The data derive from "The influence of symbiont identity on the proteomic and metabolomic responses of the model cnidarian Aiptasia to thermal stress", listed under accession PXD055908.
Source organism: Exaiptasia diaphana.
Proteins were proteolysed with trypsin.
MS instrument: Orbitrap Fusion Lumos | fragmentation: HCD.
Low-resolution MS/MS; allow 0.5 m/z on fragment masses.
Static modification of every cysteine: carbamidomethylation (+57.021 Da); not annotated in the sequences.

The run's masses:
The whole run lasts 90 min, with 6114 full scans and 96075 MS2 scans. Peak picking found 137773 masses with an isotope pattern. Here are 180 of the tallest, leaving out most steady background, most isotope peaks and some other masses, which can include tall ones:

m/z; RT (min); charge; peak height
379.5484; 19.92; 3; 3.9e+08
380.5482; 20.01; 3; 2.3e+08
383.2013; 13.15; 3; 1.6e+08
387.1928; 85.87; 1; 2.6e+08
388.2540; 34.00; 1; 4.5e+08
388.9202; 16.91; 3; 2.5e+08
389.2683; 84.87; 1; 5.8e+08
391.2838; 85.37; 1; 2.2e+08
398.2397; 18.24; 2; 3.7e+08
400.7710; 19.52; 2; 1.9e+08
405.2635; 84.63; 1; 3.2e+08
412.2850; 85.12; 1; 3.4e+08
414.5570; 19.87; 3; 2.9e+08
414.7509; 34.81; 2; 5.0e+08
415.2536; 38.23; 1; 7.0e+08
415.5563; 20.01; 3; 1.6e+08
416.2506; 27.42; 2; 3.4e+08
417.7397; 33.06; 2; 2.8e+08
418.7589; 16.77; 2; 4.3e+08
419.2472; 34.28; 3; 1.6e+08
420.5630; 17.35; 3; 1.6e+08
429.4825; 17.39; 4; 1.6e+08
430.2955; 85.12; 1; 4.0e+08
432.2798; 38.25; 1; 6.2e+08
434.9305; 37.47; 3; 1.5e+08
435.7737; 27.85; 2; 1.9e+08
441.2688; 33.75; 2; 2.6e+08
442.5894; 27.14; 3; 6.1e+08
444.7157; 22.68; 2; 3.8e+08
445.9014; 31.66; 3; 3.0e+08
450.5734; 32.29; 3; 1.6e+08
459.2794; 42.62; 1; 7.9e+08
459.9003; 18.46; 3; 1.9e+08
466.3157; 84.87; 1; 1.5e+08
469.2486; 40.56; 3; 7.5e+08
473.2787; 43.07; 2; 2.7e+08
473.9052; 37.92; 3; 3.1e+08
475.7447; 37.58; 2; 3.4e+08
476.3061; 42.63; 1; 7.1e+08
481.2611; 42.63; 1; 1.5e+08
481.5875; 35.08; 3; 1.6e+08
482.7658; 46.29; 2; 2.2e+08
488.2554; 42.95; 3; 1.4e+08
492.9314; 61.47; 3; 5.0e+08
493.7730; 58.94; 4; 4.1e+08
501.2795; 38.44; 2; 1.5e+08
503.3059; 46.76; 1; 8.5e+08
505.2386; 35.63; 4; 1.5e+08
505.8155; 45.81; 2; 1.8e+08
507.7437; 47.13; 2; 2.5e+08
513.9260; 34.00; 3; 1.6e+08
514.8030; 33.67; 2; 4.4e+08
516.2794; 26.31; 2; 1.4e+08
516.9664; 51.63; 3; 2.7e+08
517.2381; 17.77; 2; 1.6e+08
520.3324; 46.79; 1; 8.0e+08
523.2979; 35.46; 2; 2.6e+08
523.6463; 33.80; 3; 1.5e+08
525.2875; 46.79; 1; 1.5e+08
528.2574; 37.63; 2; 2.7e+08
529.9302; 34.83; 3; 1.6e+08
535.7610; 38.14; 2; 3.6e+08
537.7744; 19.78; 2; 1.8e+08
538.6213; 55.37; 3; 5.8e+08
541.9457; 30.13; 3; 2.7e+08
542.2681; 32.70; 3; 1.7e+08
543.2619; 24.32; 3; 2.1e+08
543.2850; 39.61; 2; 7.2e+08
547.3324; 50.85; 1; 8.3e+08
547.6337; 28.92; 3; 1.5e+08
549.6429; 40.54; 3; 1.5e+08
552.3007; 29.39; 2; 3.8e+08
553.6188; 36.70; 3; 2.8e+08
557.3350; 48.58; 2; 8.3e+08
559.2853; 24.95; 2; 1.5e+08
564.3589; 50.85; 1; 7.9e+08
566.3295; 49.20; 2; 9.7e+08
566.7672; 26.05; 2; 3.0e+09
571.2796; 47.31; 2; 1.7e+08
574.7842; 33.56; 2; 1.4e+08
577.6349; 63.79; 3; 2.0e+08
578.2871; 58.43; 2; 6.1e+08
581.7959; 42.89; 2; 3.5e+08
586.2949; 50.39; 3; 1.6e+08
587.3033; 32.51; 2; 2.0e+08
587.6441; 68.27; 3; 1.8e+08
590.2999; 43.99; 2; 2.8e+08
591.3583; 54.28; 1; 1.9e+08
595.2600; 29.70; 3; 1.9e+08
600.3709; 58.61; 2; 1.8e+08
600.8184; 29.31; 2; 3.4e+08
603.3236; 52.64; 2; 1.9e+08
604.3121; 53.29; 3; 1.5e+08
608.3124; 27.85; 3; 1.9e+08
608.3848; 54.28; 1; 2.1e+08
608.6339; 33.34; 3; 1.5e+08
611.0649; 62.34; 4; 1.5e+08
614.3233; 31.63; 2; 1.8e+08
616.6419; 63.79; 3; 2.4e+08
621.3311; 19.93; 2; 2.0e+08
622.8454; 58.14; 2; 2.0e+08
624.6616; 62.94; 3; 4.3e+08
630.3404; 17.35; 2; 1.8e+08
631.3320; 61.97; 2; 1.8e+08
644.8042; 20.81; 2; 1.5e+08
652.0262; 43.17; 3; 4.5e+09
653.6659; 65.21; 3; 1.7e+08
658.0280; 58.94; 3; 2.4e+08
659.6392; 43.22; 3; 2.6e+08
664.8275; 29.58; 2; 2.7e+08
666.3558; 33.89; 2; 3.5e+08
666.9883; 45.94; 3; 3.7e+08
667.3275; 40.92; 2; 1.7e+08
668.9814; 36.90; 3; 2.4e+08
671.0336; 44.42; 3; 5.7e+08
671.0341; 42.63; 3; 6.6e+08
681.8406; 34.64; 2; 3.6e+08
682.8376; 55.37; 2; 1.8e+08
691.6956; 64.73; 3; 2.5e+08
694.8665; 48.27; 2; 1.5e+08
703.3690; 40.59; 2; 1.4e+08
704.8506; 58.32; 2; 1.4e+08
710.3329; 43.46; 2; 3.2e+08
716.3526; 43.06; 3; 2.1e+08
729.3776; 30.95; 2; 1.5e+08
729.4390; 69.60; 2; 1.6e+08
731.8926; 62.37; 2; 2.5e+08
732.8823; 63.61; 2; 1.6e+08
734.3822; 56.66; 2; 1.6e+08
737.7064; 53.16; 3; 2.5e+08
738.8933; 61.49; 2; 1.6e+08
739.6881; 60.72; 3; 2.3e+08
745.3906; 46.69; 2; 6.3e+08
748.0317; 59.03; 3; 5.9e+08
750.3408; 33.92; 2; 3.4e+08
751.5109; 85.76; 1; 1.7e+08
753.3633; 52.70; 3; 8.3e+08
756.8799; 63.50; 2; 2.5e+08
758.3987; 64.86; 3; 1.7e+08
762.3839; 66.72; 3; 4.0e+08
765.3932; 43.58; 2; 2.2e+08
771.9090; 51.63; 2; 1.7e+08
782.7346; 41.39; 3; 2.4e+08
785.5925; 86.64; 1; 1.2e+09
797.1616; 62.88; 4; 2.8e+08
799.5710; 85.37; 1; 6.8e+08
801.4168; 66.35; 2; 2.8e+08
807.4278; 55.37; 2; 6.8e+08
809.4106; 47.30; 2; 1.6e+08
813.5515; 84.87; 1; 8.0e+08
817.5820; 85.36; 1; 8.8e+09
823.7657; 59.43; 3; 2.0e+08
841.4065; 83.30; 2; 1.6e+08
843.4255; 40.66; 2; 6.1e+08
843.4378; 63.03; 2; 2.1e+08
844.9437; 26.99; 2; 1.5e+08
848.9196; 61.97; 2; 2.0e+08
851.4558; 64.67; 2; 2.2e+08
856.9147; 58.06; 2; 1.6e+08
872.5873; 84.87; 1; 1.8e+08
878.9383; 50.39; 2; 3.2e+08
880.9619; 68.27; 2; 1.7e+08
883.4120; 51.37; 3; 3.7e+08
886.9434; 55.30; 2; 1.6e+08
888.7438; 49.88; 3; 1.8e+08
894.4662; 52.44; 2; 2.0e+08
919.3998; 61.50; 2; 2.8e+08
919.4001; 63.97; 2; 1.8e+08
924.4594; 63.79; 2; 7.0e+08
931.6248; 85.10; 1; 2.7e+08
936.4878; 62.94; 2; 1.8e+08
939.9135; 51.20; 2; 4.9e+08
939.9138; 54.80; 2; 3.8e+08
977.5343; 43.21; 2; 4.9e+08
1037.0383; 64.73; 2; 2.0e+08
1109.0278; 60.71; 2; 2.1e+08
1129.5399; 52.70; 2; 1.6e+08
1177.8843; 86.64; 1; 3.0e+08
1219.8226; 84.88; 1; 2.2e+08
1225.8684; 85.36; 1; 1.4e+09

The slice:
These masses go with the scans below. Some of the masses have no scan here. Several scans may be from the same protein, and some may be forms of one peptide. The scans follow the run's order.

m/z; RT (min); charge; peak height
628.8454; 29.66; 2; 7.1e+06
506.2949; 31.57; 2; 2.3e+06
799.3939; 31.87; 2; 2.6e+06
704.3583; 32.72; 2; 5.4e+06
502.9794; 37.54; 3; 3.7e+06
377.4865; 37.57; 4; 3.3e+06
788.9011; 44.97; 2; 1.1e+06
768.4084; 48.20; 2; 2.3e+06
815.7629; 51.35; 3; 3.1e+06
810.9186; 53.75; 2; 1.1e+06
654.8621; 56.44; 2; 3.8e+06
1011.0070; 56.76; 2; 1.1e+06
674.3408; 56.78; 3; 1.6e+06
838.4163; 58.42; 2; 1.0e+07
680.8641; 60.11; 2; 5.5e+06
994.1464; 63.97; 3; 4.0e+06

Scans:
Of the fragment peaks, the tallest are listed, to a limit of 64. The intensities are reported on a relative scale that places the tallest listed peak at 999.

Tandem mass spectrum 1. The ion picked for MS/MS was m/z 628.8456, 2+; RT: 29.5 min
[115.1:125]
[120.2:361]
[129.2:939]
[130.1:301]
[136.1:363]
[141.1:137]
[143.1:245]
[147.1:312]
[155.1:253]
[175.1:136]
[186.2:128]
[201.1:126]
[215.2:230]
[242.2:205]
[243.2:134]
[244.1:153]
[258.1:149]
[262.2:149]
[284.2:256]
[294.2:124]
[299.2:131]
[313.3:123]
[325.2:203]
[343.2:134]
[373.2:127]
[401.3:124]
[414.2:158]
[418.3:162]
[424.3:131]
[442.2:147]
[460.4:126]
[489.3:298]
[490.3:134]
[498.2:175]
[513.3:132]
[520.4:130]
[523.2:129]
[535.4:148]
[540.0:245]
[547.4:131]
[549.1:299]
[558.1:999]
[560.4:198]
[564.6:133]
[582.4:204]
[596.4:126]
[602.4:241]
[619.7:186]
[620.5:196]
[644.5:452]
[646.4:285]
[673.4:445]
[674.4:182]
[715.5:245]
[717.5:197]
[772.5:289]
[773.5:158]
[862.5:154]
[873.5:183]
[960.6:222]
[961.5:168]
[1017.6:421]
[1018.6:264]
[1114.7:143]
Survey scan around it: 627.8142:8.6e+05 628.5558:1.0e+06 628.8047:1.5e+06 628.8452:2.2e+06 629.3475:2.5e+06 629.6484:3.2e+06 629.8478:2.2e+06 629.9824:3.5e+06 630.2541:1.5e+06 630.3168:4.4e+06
Assignments:
147.1  y1
262.2  y2
418.3  y4
489.3  y5
602.4  y6
673.4  y7
772.5  y8
873.5  y9
960.6  y10
1017.6  y11
1114.7  y12
558.1  y12^2+
143.1  b2
129.2  y1-H2O
343.2  y3-H2O
401.3  y4-NH3
115.1  a2
490.3  y5 13C
674.4  y7 13C
773.5  y8 13C
961.5  y10 13C
1018.6  y11 13C
Candidates, best first:
1. AAPGSTVALAGVDK, confident, 99%
Source protein: Uncharacterized protein (A0A913X4A9)

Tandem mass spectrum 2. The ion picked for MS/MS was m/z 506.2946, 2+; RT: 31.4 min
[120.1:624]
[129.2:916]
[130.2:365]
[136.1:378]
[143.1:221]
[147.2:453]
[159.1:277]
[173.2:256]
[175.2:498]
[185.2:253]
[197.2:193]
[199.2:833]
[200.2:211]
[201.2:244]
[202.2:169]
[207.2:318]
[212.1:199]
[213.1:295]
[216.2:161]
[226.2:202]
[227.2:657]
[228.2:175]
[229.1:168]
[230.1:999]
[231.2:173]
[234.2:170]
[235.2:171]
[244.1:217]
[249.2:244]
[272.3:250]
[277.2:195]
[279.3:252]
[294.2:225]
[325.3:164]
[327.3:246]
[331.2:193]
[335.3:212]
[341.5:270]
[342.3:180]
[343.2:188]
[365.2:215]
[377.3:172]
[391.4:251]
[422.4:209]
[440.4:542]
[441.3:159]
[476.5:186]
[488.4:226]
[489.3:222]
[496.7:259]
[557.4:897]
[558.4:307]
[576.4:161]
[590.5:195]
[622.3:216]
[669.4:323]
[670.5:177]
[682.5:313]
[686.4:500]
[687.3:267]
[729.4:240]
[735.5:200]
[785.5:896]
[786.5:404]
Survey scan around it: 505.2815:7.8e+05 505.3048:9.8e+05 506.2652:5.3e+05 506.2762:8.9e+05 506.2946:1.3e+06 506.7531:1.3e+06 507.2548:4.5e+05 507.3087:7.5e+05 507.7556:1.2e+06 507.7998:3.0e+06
Assignments:
175.2  y1
331.2  y3
557.4  y5
279.3  y5^2+
686.4  y6
785.5  y7
227.2  b2
199.2  a2
558.4  y5 13C
687.3  y6 13C
786.5  y7 13C
Candidates, best first:
1. LLVEPEGVR, fairly confident, 90%
Source protein: Uncharacterized protein (A0A913X4A9)

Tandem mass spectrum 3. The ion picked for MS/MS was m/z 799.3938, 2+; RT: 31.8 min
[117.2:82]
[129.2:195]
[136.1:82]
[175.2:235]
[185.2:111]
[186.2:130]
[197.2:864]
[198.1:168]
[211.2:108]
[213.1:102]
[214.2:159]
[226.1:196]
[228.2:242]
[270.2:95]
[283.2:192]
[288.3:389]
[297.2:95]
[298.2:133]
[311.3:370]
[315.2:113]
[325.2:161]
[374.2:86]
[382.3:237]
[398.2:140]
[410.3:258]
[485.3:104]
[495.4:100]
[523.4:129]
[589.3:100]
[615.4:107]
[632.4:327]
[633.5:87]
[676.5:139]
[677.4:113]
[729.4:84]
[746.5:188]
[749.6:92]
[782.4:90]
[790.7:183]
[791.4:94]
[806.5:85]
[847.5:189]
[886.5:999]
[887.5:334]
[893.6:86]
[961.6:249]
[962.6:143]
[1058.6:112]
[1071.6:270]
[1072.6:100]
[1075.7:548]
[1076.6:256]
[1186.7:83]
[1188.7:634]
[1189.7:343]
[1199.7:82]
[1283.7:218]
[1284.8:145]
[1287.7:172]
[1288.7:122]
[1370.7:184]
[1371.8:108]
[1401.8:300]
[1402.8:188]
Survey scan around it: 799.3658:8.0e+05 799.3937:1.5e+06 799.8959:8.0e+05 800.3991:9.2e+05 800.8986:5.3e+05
Assignments:
175.2  y1
288.3  y2
589.3  y5
676.5  y6
886.5  y8
1071.6  y10
1186.7  y11
1283.7  y12
1370.7  y13
228.2  b2
315.2  b3
270.2  y2-H2O
211.2  b2-NH3
297.2  b3-H2O
298.2  b3-NH3
791.4  b8-H2O
790.7  precursor-H2O^2+
887.5  y8 13C
1072.6  y10 13C
1284.8  y12 13C
1371.8  y13 13C
Candidates, best first:
1. VQSPDGQPLSGEDIR, confident, 99%
Source protein: Uncharacterized protein (A0A913X4A9)

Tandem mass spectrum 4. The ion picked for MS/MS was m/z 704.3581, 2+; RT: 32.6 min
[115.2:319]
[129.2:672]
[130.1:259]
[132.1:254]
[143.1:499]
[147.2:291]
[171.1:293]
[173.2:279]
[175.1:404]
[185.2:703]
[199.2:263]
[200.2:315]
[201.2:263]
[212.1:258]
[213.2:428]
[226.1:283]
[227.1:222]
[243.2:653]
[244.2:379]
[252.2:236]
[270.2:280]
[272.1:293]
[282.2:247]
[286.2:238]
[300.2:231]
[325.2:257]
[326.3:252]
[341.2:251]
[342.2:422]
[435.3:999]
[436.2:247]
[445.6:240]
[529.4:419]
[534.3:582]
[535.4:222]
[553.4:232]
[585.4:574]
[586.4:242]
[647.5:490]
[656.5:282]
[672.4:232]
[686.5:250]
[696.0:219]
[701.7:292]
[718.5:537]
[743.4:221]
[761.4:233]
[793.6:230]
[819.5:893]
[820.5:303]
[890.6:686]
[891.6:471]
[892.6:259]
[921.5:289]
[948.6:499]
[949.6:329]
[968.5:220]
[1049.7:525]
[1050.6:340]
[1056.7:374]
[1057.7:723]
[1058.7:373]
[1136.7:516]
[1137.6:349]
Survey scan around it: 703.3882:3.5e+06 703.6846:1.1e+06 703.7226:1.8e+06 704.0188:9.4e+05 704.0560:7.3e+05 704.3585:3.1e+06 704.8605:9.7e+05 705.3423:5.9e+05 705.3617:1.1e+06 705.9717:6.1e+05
Assignments:
175.1  y1
435.3  y3
534.3  y4
647.5  y5
718.5  y6
819.5  y7
948.6  y8
1049.7  y9
1136.7  y10
143.1  b2
272.1  b3
761.4  b8
341.2  b4-H2O
672.4  b7-H2O
743.4  b8-H2O
115.2  a2
436.2  y3 13C
535.4  y4 13C
820.5  y7 13C
949.6  y8 13C
1050.6  y9 13C
1137.6  y10 13C
Candidates, best first:
1. AAESTETAIVPYR, confident, 99%
Source protein: Uncharacterized protein (A0A913X4A9)

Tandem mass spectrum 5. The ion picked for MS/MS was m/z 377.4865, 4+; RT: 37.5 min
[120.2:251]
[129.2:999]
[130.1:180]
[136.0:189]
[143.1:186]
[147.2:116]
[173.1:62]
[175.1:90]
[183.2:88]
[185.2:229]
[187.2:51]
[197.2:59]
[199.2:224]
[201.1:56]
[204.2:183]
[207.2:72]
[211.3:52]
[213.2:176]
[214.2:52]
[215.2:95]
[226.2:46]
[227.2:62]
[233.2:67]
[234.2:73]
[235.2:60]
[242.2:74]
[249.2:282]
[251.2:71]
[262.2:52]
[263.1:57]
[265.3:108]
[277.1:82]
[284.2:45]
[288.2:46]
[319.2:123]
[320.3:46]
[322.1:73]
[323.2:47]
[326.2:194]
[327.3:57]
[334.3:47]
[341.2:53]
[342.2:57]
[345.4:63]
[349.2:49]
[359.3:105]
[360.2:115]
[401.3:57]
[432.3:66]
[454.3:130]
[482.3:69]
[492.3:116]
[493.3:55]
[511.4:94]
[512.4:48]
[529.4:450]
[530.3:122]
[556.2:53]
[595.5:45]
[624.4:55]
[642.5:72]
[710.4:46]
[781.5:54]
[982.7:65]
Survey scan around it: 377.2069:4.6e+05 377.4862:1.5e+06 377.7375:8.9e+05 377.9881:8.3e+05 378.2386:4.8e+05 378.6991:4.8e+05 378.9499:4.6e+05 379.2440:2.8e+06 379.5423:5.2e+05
Assignments:
147.2  y1
204.2  y2
319.2  y3
432.3  y4
529.4  y5
265.3  y5^2+
982.7  y9
556.2  y10^2+
227.2  b2
284.2  b3
454.3  b13^3+
129.2  y1-H2O
187.2  y2-NH3
511.4  y5-H2O
360.2  b7-H2O^2+
199.2  a2 or b4^2+
530.3  y5 13C
Candidates, best first:
1. IIGIKPDLKPLDGK, confident, 99%
Source protein: Uncharacterized protein (A0A913X4A9)

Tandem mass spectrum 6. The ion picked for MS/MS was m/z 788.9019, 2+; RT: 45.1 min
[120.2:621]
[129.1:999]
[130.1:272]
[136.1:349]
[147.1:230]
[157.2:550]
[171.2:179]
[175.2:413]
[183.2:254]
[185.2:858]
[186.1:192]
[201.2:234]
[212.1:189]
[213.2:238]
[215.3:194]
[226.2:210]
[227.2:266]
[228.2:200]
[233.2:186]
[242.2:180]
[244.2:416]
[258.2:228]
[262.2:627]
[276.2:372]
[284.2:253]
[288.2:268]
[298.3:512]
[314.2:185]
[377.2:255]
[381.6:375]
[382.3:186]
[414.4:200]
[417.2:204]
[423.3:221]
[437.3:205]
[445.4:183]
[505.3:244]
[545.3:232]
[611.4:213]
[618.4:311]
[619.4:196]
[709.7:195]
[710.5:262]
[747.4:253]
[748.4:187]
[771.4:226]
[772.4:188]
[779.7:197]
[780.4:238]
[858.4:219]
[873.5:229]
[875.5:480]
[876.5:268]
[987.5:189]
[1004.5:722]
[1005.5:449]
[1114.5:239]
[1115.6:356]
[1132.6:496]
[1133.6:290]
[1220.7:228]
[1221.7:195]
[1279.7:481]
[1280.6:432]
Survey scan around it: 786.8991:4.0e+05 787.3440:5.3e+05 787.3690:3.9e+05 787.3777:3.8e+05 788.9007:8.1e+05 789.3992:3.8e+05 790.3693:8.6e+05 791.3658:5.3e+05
Assignments:
175.2  y1
262.2  y2
377.2  y3
505.3  y4
618.4  y5
747.4  y6
875.5  y7
1004.5  y8
1132.6  y9
1279.7  y10
185.2  b2
298.3  b3
445.4  b4
244.2  y2-H2O
858.4  y7-NH3
987.5  y8-NH3
1114.5  y9-H2O
157.2  a2
417.2  a4
120.2  imm. F
876.5  y7 13C
1005.5  y8 13C
1133.6  y9 13C
1280.6  y10 13C
Candidates, best first:
1. AIIFQEQELQDSR, confident, 99%
Source protein: Uncharacterized protein (A0A913YS15)

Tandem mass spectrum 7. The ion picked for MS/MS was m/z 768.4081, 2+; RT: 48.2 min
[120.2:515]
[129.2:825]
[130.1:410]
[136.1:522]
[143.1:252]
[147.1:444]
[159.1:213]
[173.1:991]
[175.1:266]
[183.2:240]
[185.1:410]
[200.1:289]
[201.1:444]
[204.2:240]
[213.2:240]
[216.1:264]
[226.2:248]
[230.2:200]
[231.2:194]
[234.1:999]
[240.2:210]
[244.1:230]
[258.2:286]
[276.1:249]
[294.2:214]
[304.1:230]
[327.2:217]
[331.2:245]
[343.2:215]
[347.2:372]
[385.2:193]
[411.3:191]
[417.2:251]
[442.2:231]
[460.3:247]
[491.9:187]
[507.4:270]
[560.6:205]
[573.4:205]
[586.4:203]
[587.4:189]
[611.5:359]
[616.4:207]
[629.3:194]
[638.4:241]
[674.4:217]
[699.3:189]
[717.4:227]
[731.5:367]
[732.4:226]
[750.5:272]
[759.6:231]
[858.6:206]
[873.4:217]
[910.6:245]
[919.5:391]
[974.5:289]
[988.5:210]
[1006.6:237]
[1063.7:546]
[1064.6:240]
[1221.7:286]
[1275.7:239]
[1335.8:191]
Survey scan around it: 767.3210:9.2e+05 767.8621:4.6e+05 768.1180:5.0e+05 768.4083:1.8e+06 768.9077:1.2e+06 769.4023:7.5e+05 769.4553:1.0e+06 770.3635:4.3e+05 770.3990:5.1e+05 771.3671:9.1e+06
Assignments:
147.1  y1
331.2  y3
616.4  y6
717.4  y7
919.5  y9
460.3  y9^2+
200.1  b2
129.2  y1-H2O
183.2  b2-NH3
759.6  precursor-H2O^2+
Candidates, best first:
1. QALSCGTTTVVSLAK, tentative, 60%
2. ISIPSLNSTYQPSK with an M+1 precursor, doubtful, 10%
3. other, doubtful, 30%
Source protein: Chondroitin sulfate ABC exolyase (A0A913WSV9), if the peptide is right

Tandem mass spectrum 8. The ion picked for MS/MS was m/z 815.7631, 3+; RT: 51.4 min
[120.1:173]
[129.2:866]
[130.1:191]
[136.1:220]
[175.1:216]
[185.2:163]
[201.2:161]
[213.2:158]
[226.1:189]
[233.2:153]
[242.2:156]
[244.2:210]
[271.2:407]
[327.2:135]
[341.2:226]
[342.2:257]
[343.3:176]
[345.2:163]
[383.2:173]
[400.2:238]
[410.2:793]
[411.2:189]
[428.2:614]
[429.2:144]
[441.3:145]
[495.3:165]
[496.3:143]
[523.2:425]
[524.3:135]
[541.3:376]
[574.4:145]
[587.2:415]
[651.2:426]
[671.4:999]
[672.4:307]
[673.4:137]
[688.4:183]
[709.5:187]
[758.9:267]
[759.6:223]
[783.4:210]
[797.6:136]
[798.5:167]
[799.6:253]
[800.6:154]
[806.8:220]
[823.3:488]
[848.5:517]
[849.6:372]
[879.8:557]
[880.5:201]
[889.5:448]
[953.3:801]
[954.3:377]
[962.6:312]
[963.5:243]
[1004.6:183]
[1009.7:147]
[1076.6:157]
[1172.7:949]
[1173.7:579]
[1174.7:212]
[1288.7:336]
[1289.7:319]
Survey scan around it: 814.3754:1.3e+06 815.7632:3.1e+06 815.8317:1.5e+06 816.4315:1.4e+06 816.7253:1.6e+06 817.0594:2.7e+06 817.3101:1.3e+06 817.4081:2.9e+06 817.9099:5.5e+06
Assignments:
175.1  y1
574.4  y5
671.4  y6
799.6  y7
962.6  y8
1172.7  y10
587.2  y10^2+
651.2  y11^2+
758.9  y13^2+
823.3  y14^2+
879.8  y15^2+
953.3  y16^2+
1009.7  y17^2+
341.2  b3
428.2  b4
541.3  b5
688.4  b6
410.2  b4-H2O
783.4  b7-H2O
271.2  y2-NH3 or b5^2+
400.2  a4 or y7^2+
120.1  imm. F
136.1  imm. Y
429.2  b4 13C
672.4  y6 13C
800.6  y7 13C
963.5  y8 13C
1173.7  y10 13C
Candidates, best first:
1. (pyro)-QDNSLFIQTDKPIYKPGQTIR, confident, 99%
Source protein: Uncharacterized protein (A0A913X4A9)

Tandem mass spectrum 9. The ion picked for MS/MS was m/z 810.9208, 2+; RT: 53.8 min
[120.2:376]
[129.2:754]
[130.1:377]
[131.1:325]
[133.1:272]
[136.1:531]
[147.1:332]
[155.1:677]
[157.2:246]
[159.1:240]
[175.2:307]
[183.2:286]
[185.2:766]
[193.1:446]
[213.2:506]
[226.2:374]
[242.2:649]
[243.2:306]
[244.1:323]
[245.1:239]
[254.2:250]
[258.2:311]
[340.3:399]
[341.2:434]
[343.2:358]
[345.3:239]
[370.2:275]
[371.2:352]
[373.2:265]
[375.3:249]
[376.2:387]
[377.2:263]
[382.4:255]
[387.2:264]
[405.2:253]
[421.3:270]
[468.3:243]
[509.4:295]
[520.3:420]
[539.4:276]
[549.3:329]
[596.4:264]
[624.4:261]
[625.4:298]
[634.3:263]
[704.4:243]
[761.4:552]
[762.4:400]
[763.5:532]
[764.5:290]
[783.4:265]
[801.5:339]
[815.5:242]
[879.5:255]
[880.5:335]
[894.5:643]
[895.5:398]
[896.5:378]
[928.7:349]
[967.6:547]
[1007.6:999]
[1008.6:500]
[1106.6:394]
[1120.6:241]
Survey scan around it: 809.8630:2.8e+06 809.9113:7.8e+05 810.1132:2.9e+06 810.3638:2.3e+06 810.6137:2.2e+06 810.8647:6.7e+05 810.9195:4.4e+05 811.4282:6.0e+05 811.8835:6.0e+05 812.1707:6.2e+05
Assignments:
147.1  y1
509.4  y4
624.4  y5
894.5  y8
1007.6  y9
1120.6  y10
625.4  y11^2+
242.2  b2
371.2  b3
783.4  b7
129.2  y1-H2O
596.4  b5-NH3
879.5  b8-H2O
343.2  a3
801.5  precursor-H2O^2+
120.2  imm. F
895.5  y8 13C
1008.6  y9 13C
Candidates, best first:
1. LQEELLGNVDTNFK with an M+1 precursor, fairly confident, 95%
Source protein: Uncharacterized protein (A0A913Y614)

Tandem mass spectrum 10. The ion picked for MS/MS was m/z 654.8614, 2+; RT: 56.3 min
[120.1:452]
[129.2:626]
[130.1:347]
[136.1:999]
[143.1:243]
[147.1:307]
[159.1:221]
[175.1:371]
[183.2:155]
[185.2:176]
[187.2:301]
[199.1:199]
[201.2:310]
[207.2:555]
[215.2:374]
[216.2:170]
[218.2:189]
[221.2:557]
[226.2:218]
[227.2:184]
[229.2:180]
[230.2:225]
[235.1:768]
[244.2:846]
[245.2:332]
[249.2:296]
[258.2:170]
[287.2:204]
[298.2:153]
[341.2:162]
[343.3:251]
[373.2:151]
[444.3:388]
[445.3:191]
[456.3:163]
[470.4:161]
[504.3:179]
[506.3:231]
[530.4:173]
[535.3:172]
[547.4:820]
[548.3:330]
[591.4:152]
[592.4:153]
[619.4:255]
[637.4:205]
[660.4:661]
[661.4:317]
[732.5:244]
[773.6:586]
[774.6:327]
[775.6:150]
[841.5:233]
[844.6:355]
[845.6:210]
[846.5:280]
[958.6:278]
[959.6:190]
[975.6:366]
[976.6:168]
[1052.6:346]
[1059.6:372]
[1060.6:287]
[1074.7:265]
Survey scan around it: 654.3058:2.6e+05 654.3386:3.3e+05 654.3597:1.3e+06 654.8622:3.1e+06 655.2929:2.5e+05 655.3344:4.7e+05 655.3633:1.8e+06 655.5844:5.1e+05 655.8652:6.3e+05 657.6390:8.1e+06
Assignments:
147.1  y1
244.2  y2
343.3  y3
506.3  y4
619.4  y5
732.5  y6
846.5  y7
975.6  y8
1074.7  y9
235.1  b2
129.2  y1-H2O
226.2  y2-H2O
958.6  y8-NH3
207.2  a2
959.6  y8-NH3 13C
976.6  y8 13C
Candidates, best first:
1. YAVENLLYVPK, confident, 99%
Source protein: Uncharacterized protein (A0A913XXE0)

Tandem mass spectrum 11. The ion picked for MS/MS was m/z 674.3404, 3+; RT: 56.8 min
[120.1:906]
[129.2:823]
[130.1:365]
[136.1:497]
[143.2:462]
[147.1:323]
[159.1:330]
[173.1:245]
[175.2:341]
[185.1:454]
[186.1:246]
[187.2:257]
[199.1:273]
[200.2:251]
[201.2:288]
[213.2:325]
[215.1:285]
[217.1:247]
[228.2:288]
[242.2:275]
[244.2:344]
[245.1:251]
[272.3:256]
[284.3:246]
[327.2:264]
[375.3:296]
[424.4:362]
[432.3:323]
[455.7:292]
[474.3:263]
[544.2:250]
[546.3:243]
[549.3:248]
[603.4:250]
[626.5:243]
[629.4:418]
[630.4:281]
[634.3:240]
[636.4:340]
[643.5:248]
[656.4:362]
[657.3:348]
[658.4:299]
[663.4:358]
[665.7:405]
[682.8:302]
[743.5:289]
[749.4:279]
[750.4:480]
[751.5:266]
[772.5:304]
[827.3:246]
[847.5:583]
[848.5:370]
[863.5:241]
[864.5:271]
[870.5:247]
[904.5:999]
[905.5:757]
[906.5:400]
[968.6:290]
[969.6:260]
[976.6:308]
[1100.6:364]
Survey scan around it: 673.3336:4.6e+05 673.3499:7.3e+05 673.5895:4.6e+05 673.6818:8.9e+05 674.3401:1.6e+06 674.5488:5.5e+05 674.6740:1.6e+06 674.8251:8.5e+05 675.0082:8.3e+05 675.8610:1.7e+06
Assignments:
175.2  y1
272.3  y2
549.3  y4
663.4  y5
750.4  y6
847.5  y7
424.4  y7^2+
904.5  y8
213.2  b2
327.2  b3
474.3  b4
636.4  b12^2+
185.1  a2
120.1  imm. F
136.1  imm. Y
751.5  y6 13C
848.5  y7 13C
Candidates, best first:
1. VLNFLTSQDVGPSNYNPR, confident, 99%
Source protein: Uncharacterized protein (A0A913X4A9)

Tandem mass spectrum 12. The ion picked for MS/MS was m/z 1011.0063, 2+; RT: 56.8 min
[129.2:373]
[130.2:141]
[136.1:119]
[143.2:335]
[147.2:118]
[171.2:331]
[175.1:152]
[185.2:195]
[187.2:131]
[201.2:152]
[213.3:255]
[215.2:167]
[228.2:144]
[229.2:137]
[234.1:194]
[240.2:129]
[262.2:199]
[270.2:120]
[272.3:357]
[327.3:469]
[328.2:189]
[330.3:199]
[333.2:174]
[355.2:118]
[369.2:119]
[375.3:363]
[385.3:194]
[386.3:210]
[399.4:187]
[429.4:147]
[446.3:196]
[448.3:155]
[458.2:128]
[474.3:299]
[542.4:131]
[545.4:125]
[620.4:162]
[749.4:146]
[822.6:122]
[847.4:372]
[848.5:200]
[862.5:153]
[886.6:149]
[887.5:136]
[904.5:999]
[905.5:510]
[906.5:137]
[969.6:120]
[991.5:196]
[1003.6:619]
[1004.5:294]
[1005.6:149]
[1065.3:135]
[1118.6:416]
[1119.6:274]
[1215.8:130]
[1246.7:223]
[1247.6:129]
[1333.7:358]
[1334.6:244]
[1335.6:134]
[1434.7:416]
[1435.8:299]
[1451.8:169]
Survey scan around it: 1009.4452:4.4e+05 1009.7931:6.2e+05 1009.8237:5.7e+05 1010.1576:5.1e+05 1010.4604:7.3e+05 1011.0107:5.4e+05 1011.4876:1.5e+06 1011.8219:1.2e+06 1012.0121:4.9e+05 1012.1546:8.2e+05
The same neutral mass as scan 11, in a different charge state and at about the same time. Recurring here: scan 11's b2, b3, b4, y1, y2, y7 and y8.
Assignments:
175.1  y1
272.3  y2
386.3  y3
847.4  y7
904.5  y8
1003.6  y9
1118.6  y10
1246.7  y11
1333.7  y12
1434.7  y13
213.3  b2
327.3  b3
474.3  b4
369.2  y3-NH3
886.6  b8-NH3
185.2  a2
446.3  a4
136.1  imm. Y
848.5  y7 13C
905.5  y8 13C
1004.5  y9 13C
1119.6  y10 13C
1247.6  y11 13C
1334.6  y12 13C
1435.8  y13 13C
Candidates, best first:
1. VLNFLTSQDVGPSNYNPR, confident, 99%
Source protein: Uncharacterized protein (A0A913X4A9)

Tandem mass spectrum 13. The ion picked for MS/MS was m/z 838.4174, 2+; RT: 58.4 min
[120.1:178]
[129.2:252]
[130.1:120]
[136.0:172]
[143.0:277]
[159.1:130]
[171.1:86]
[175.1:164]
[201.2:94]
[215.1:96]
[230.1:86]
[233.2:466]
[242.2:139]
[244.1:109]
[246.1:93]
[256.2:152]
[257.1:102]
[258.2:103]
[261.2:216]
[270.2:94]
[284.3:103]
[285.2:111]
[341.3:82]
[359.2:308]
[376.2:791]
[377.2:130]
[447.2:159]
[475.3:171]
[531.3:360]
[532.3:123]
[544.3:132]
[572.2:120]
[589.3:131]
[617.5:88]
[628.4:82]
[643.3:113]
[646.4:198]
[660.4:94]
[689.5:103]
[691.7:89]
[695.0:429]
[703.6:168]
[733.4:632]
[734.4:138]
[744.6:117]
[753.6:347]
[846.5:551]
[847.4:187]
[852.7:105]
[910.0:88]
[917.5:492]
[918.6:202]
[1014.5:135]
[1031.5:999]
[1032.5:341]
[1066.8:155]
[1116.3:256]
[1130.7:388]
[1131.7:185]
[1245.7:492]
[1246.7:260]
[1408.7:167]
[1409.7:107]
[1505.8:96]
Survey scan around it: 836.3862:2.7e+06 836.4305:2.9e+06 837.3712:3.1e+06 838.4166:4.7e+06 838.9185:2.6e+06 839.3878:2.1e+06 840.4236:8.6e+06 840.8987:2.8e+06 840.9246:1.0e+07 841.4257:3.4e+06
Assignments:
175.1  y1
246.1  y2
359.2  y3
531.3  y5
646.4  y6
733.4  y7
846.5  y8
917.5  y9
1031.5  y10
1130.7  y11
1245.7  y12
1408.7  y13
1505.8  y14
753.6  y14^2+
171.1  b2
341.3  y3-H2O
1014.5  y10-NH3
143.0  a2
617.5  a6
628.4  y6-H2O or b6-NH3
136.0  imm. Y
532.3  y5 13C
734.4  y7 13C
847.4  y8 13C
918.6  y9 13C
1032.5  y10 13C
1131.7  y11 13C
1246.7  y12 13C
1409.7  y13 13C
Candidates, best first:
1. GLPYDVNALSDGDLAR, confident, 99%
Source protein: Uncharacterized protein (A0A913X2U8)

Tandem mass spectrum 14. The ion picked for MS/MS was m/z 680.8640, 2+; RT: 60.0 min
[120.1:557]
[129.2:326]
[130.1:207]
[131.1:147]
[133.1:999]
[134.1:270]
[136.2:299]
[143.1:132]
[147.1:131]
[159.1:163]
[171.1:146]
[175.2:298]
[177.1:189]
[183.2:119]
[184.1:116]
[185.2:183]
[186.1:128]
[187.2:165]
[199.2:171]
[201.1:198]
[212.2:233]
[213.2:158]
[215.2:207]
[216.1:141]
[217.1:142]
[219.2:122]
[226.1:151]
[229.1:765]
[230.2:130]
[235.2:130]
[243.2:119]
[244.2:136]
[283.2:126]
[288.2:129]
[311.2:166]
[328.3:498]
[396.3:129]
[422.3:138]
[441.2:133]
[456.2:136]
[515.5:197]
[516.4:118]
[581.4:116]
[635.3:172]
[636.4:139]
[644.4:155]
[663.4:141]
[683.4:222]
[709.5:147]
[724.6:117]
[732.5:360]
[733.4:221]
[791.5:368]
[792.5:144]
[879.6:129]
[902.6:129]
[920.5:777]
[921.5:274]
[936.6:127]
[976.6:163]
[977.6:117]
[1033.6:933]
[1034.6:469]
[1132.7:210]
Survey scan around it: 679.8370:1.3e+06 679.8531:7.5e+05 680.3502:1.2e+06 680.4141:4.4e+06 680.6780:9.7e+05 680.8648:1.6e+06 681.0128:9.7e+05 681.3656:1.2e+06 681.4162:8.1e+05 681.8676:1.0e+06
Assignments:
175.2  y1
288.2  y2
515.5  y4
644.4  y5
791.5  y6
396.3  y6^2+
920.5  y7
1033.6  y8
1132.7  y9
229.1  b2
328.3  b3
441.2  b4
902.6  y7-H2O
212.2  b2-NH3
311.2  b3-NH3
201.1  a2
120.1  imm. F
792.5  y6 13C
921.5  y7 13C
1034.6  y8 13C
Candidates, best first:
1. NNVIEFENILR, confident, 99%
Source protein: Uncharacterized protein (A0A913Y614)

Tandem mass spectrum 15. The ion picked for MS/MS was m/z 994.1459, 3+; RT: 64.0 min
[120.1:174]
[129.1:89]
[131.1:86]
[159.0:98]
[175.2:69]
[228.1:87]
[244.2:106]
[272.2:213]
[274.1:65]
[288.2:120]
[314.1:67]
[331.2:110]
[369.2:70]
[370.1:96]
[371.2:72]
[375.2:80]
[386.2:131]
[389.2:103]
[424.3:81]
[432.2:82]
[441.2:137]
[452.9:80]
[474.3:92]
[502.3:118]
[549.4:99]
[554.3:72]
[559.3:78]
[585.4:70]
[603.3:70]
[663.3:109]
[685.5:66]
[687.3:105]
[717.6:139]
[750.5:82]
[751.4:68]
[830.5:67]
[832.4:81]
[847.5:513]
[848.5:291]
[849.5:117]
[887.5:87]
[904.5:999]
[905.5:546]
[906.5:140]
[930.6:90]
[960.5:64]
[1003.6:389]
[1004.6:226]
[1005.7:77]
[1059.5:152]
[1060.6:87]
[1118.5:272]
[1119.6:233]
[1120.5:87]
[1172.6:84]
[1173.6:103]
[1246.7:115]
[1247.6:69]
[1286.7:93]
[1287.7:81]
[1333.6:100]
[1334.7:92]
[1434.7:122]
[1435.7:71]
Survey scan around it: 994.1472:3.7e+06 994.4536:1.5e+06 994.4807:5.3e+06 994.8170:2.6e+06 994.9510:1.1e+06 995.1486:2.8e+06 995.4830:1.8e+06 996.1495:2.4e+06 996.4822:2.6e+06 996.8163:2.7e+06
Against scan 11, the neutral mass is about 959.42 Da heavier. The peaks in common include scan 11's y1, y2, y4, y5, y6, y7, y7^2+ and y8. Moved by the same mass: that scan's b2 to 1172.6 (b11 here), b3 to 1286.7 (b12 here).
Assignments:
175.2  y1
272.2  y2
386.2  y3
549.4  y4
663.3  y5
750.5  y6
847.5  y7
424.3  y7^2+
904.5  y8
452.9  y8^2+
1003.6  y9
1118.5  y10
1246.7  y11
1333.6  y12
1434.7  y13
159.0  b2
274.1  b3
389.2  b4
502.3  b5
603.3  b6
832.4  b8
960.5  b9
1059.5  b10
1172.6  b11
1286.7  b12
717.6  b13^2+
369.2  y3-NH3
830.5  y7-NH3
887.5  y8-NH3
585.4  b6-H2O
131.1  a2
474.3  a5
120.1  imm. F
848.5  y7 13C
905.5  y8 13C
1004.6  y9 13C
1060.6  b10 13C
1119.6  y10 13C
1247.6  y11 13C
1287.7  b12 13C
1334.7  y12 13C
1435.7  y13 13C
Candidates, best first:
1. SADDLTNDKVLNFLTSQDVGPSNYNPR, confident, 99%
Source protein: Uncharacterized protein (A0A913X4A9)

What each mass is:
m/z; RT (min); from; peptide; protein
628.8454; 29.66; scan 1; AAPGSTVALAGVDK; Uncharacterized protein (A0A913X4A9)
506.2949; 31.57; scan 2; LLVEPEGVR; Uncharacterized protein (A0A913X4A9)
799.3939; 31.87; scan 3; VQSPDGQPLSGEDIR; Uncharacterized protein (A0A913X4A9)
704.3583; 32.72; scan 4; AAESTETAIVPYR; Uncharacterized protein (A0A913X4A9)
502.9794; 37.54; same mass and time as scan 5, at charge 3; IIGIKPDLKPLDGK; Uncharacterized protein (A0A913X4A9)
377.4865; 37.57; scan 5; IIGIKPDLKPLDGK; Uncharacterized protein (A0A913X4A9)
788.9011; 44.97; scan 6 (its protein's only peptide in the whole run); AIIFQEQELQDSR; Uncharacterized protein (A0A913YS15) (rests on one peptide)
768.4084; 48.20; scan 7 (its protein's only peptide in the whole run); QALSCGTTTVVSLAK (uncertain); Chondroitin sulfate ABC exolyase (A0A913WSV9), if the peptide is right (rests on one peptide)
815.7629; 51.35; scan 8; (pyro)-QDNSLFIQTDKPIYKPGQTIR; Uncharacterized protein (A0A913X4A9)
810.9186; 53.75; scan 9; LQEELLGNVDTNFK with an M+1 precursor; Uncharacterized protein (A0A913Y614)
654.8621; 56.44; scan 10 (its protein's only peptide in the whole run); YAVENLLYVPK; Uncharacterized protein (A0A913XXE0) (rests on one peptide)
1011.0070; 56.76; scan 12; VLNFLTSQDVGPSNYNPR; Uncharacterized protein (A0A913X4A9)
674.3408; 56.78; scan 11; VLNFLTSQDVGPSNYNPR; Uncharacterized protein (A0A913X4A9)
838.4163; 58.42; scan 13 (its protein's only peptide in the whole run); GLPYDVNALSDGDLAR; Uncharacterized protein (A0A913X2U8) (rests on one peptide)
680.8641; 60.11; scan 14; NNVIEFENILR; Uncharacterized protein (A0A913Y614)
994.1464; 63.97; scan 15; SADDLTNDKVLNFLTSQDVGPSNYNPR; Uncharacterized protein (A0A913X4A9)

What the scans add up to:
- Scans 1, 2, 3, 4, 5, 8, 11, 12 and 15: 8 peptides of Uncharacterized protein (A0A913X4A9). These scans cover residues 123-143, 146-159, 330-342, 367-381, 647-660, 667-693 and 987-995 of its 1709 residues.
- Scans 9 and 14: 2 peptides of Uncharacterized protein (A0A913Y614). These scans cover residues 177-190 and 368-378 of its 627 residues.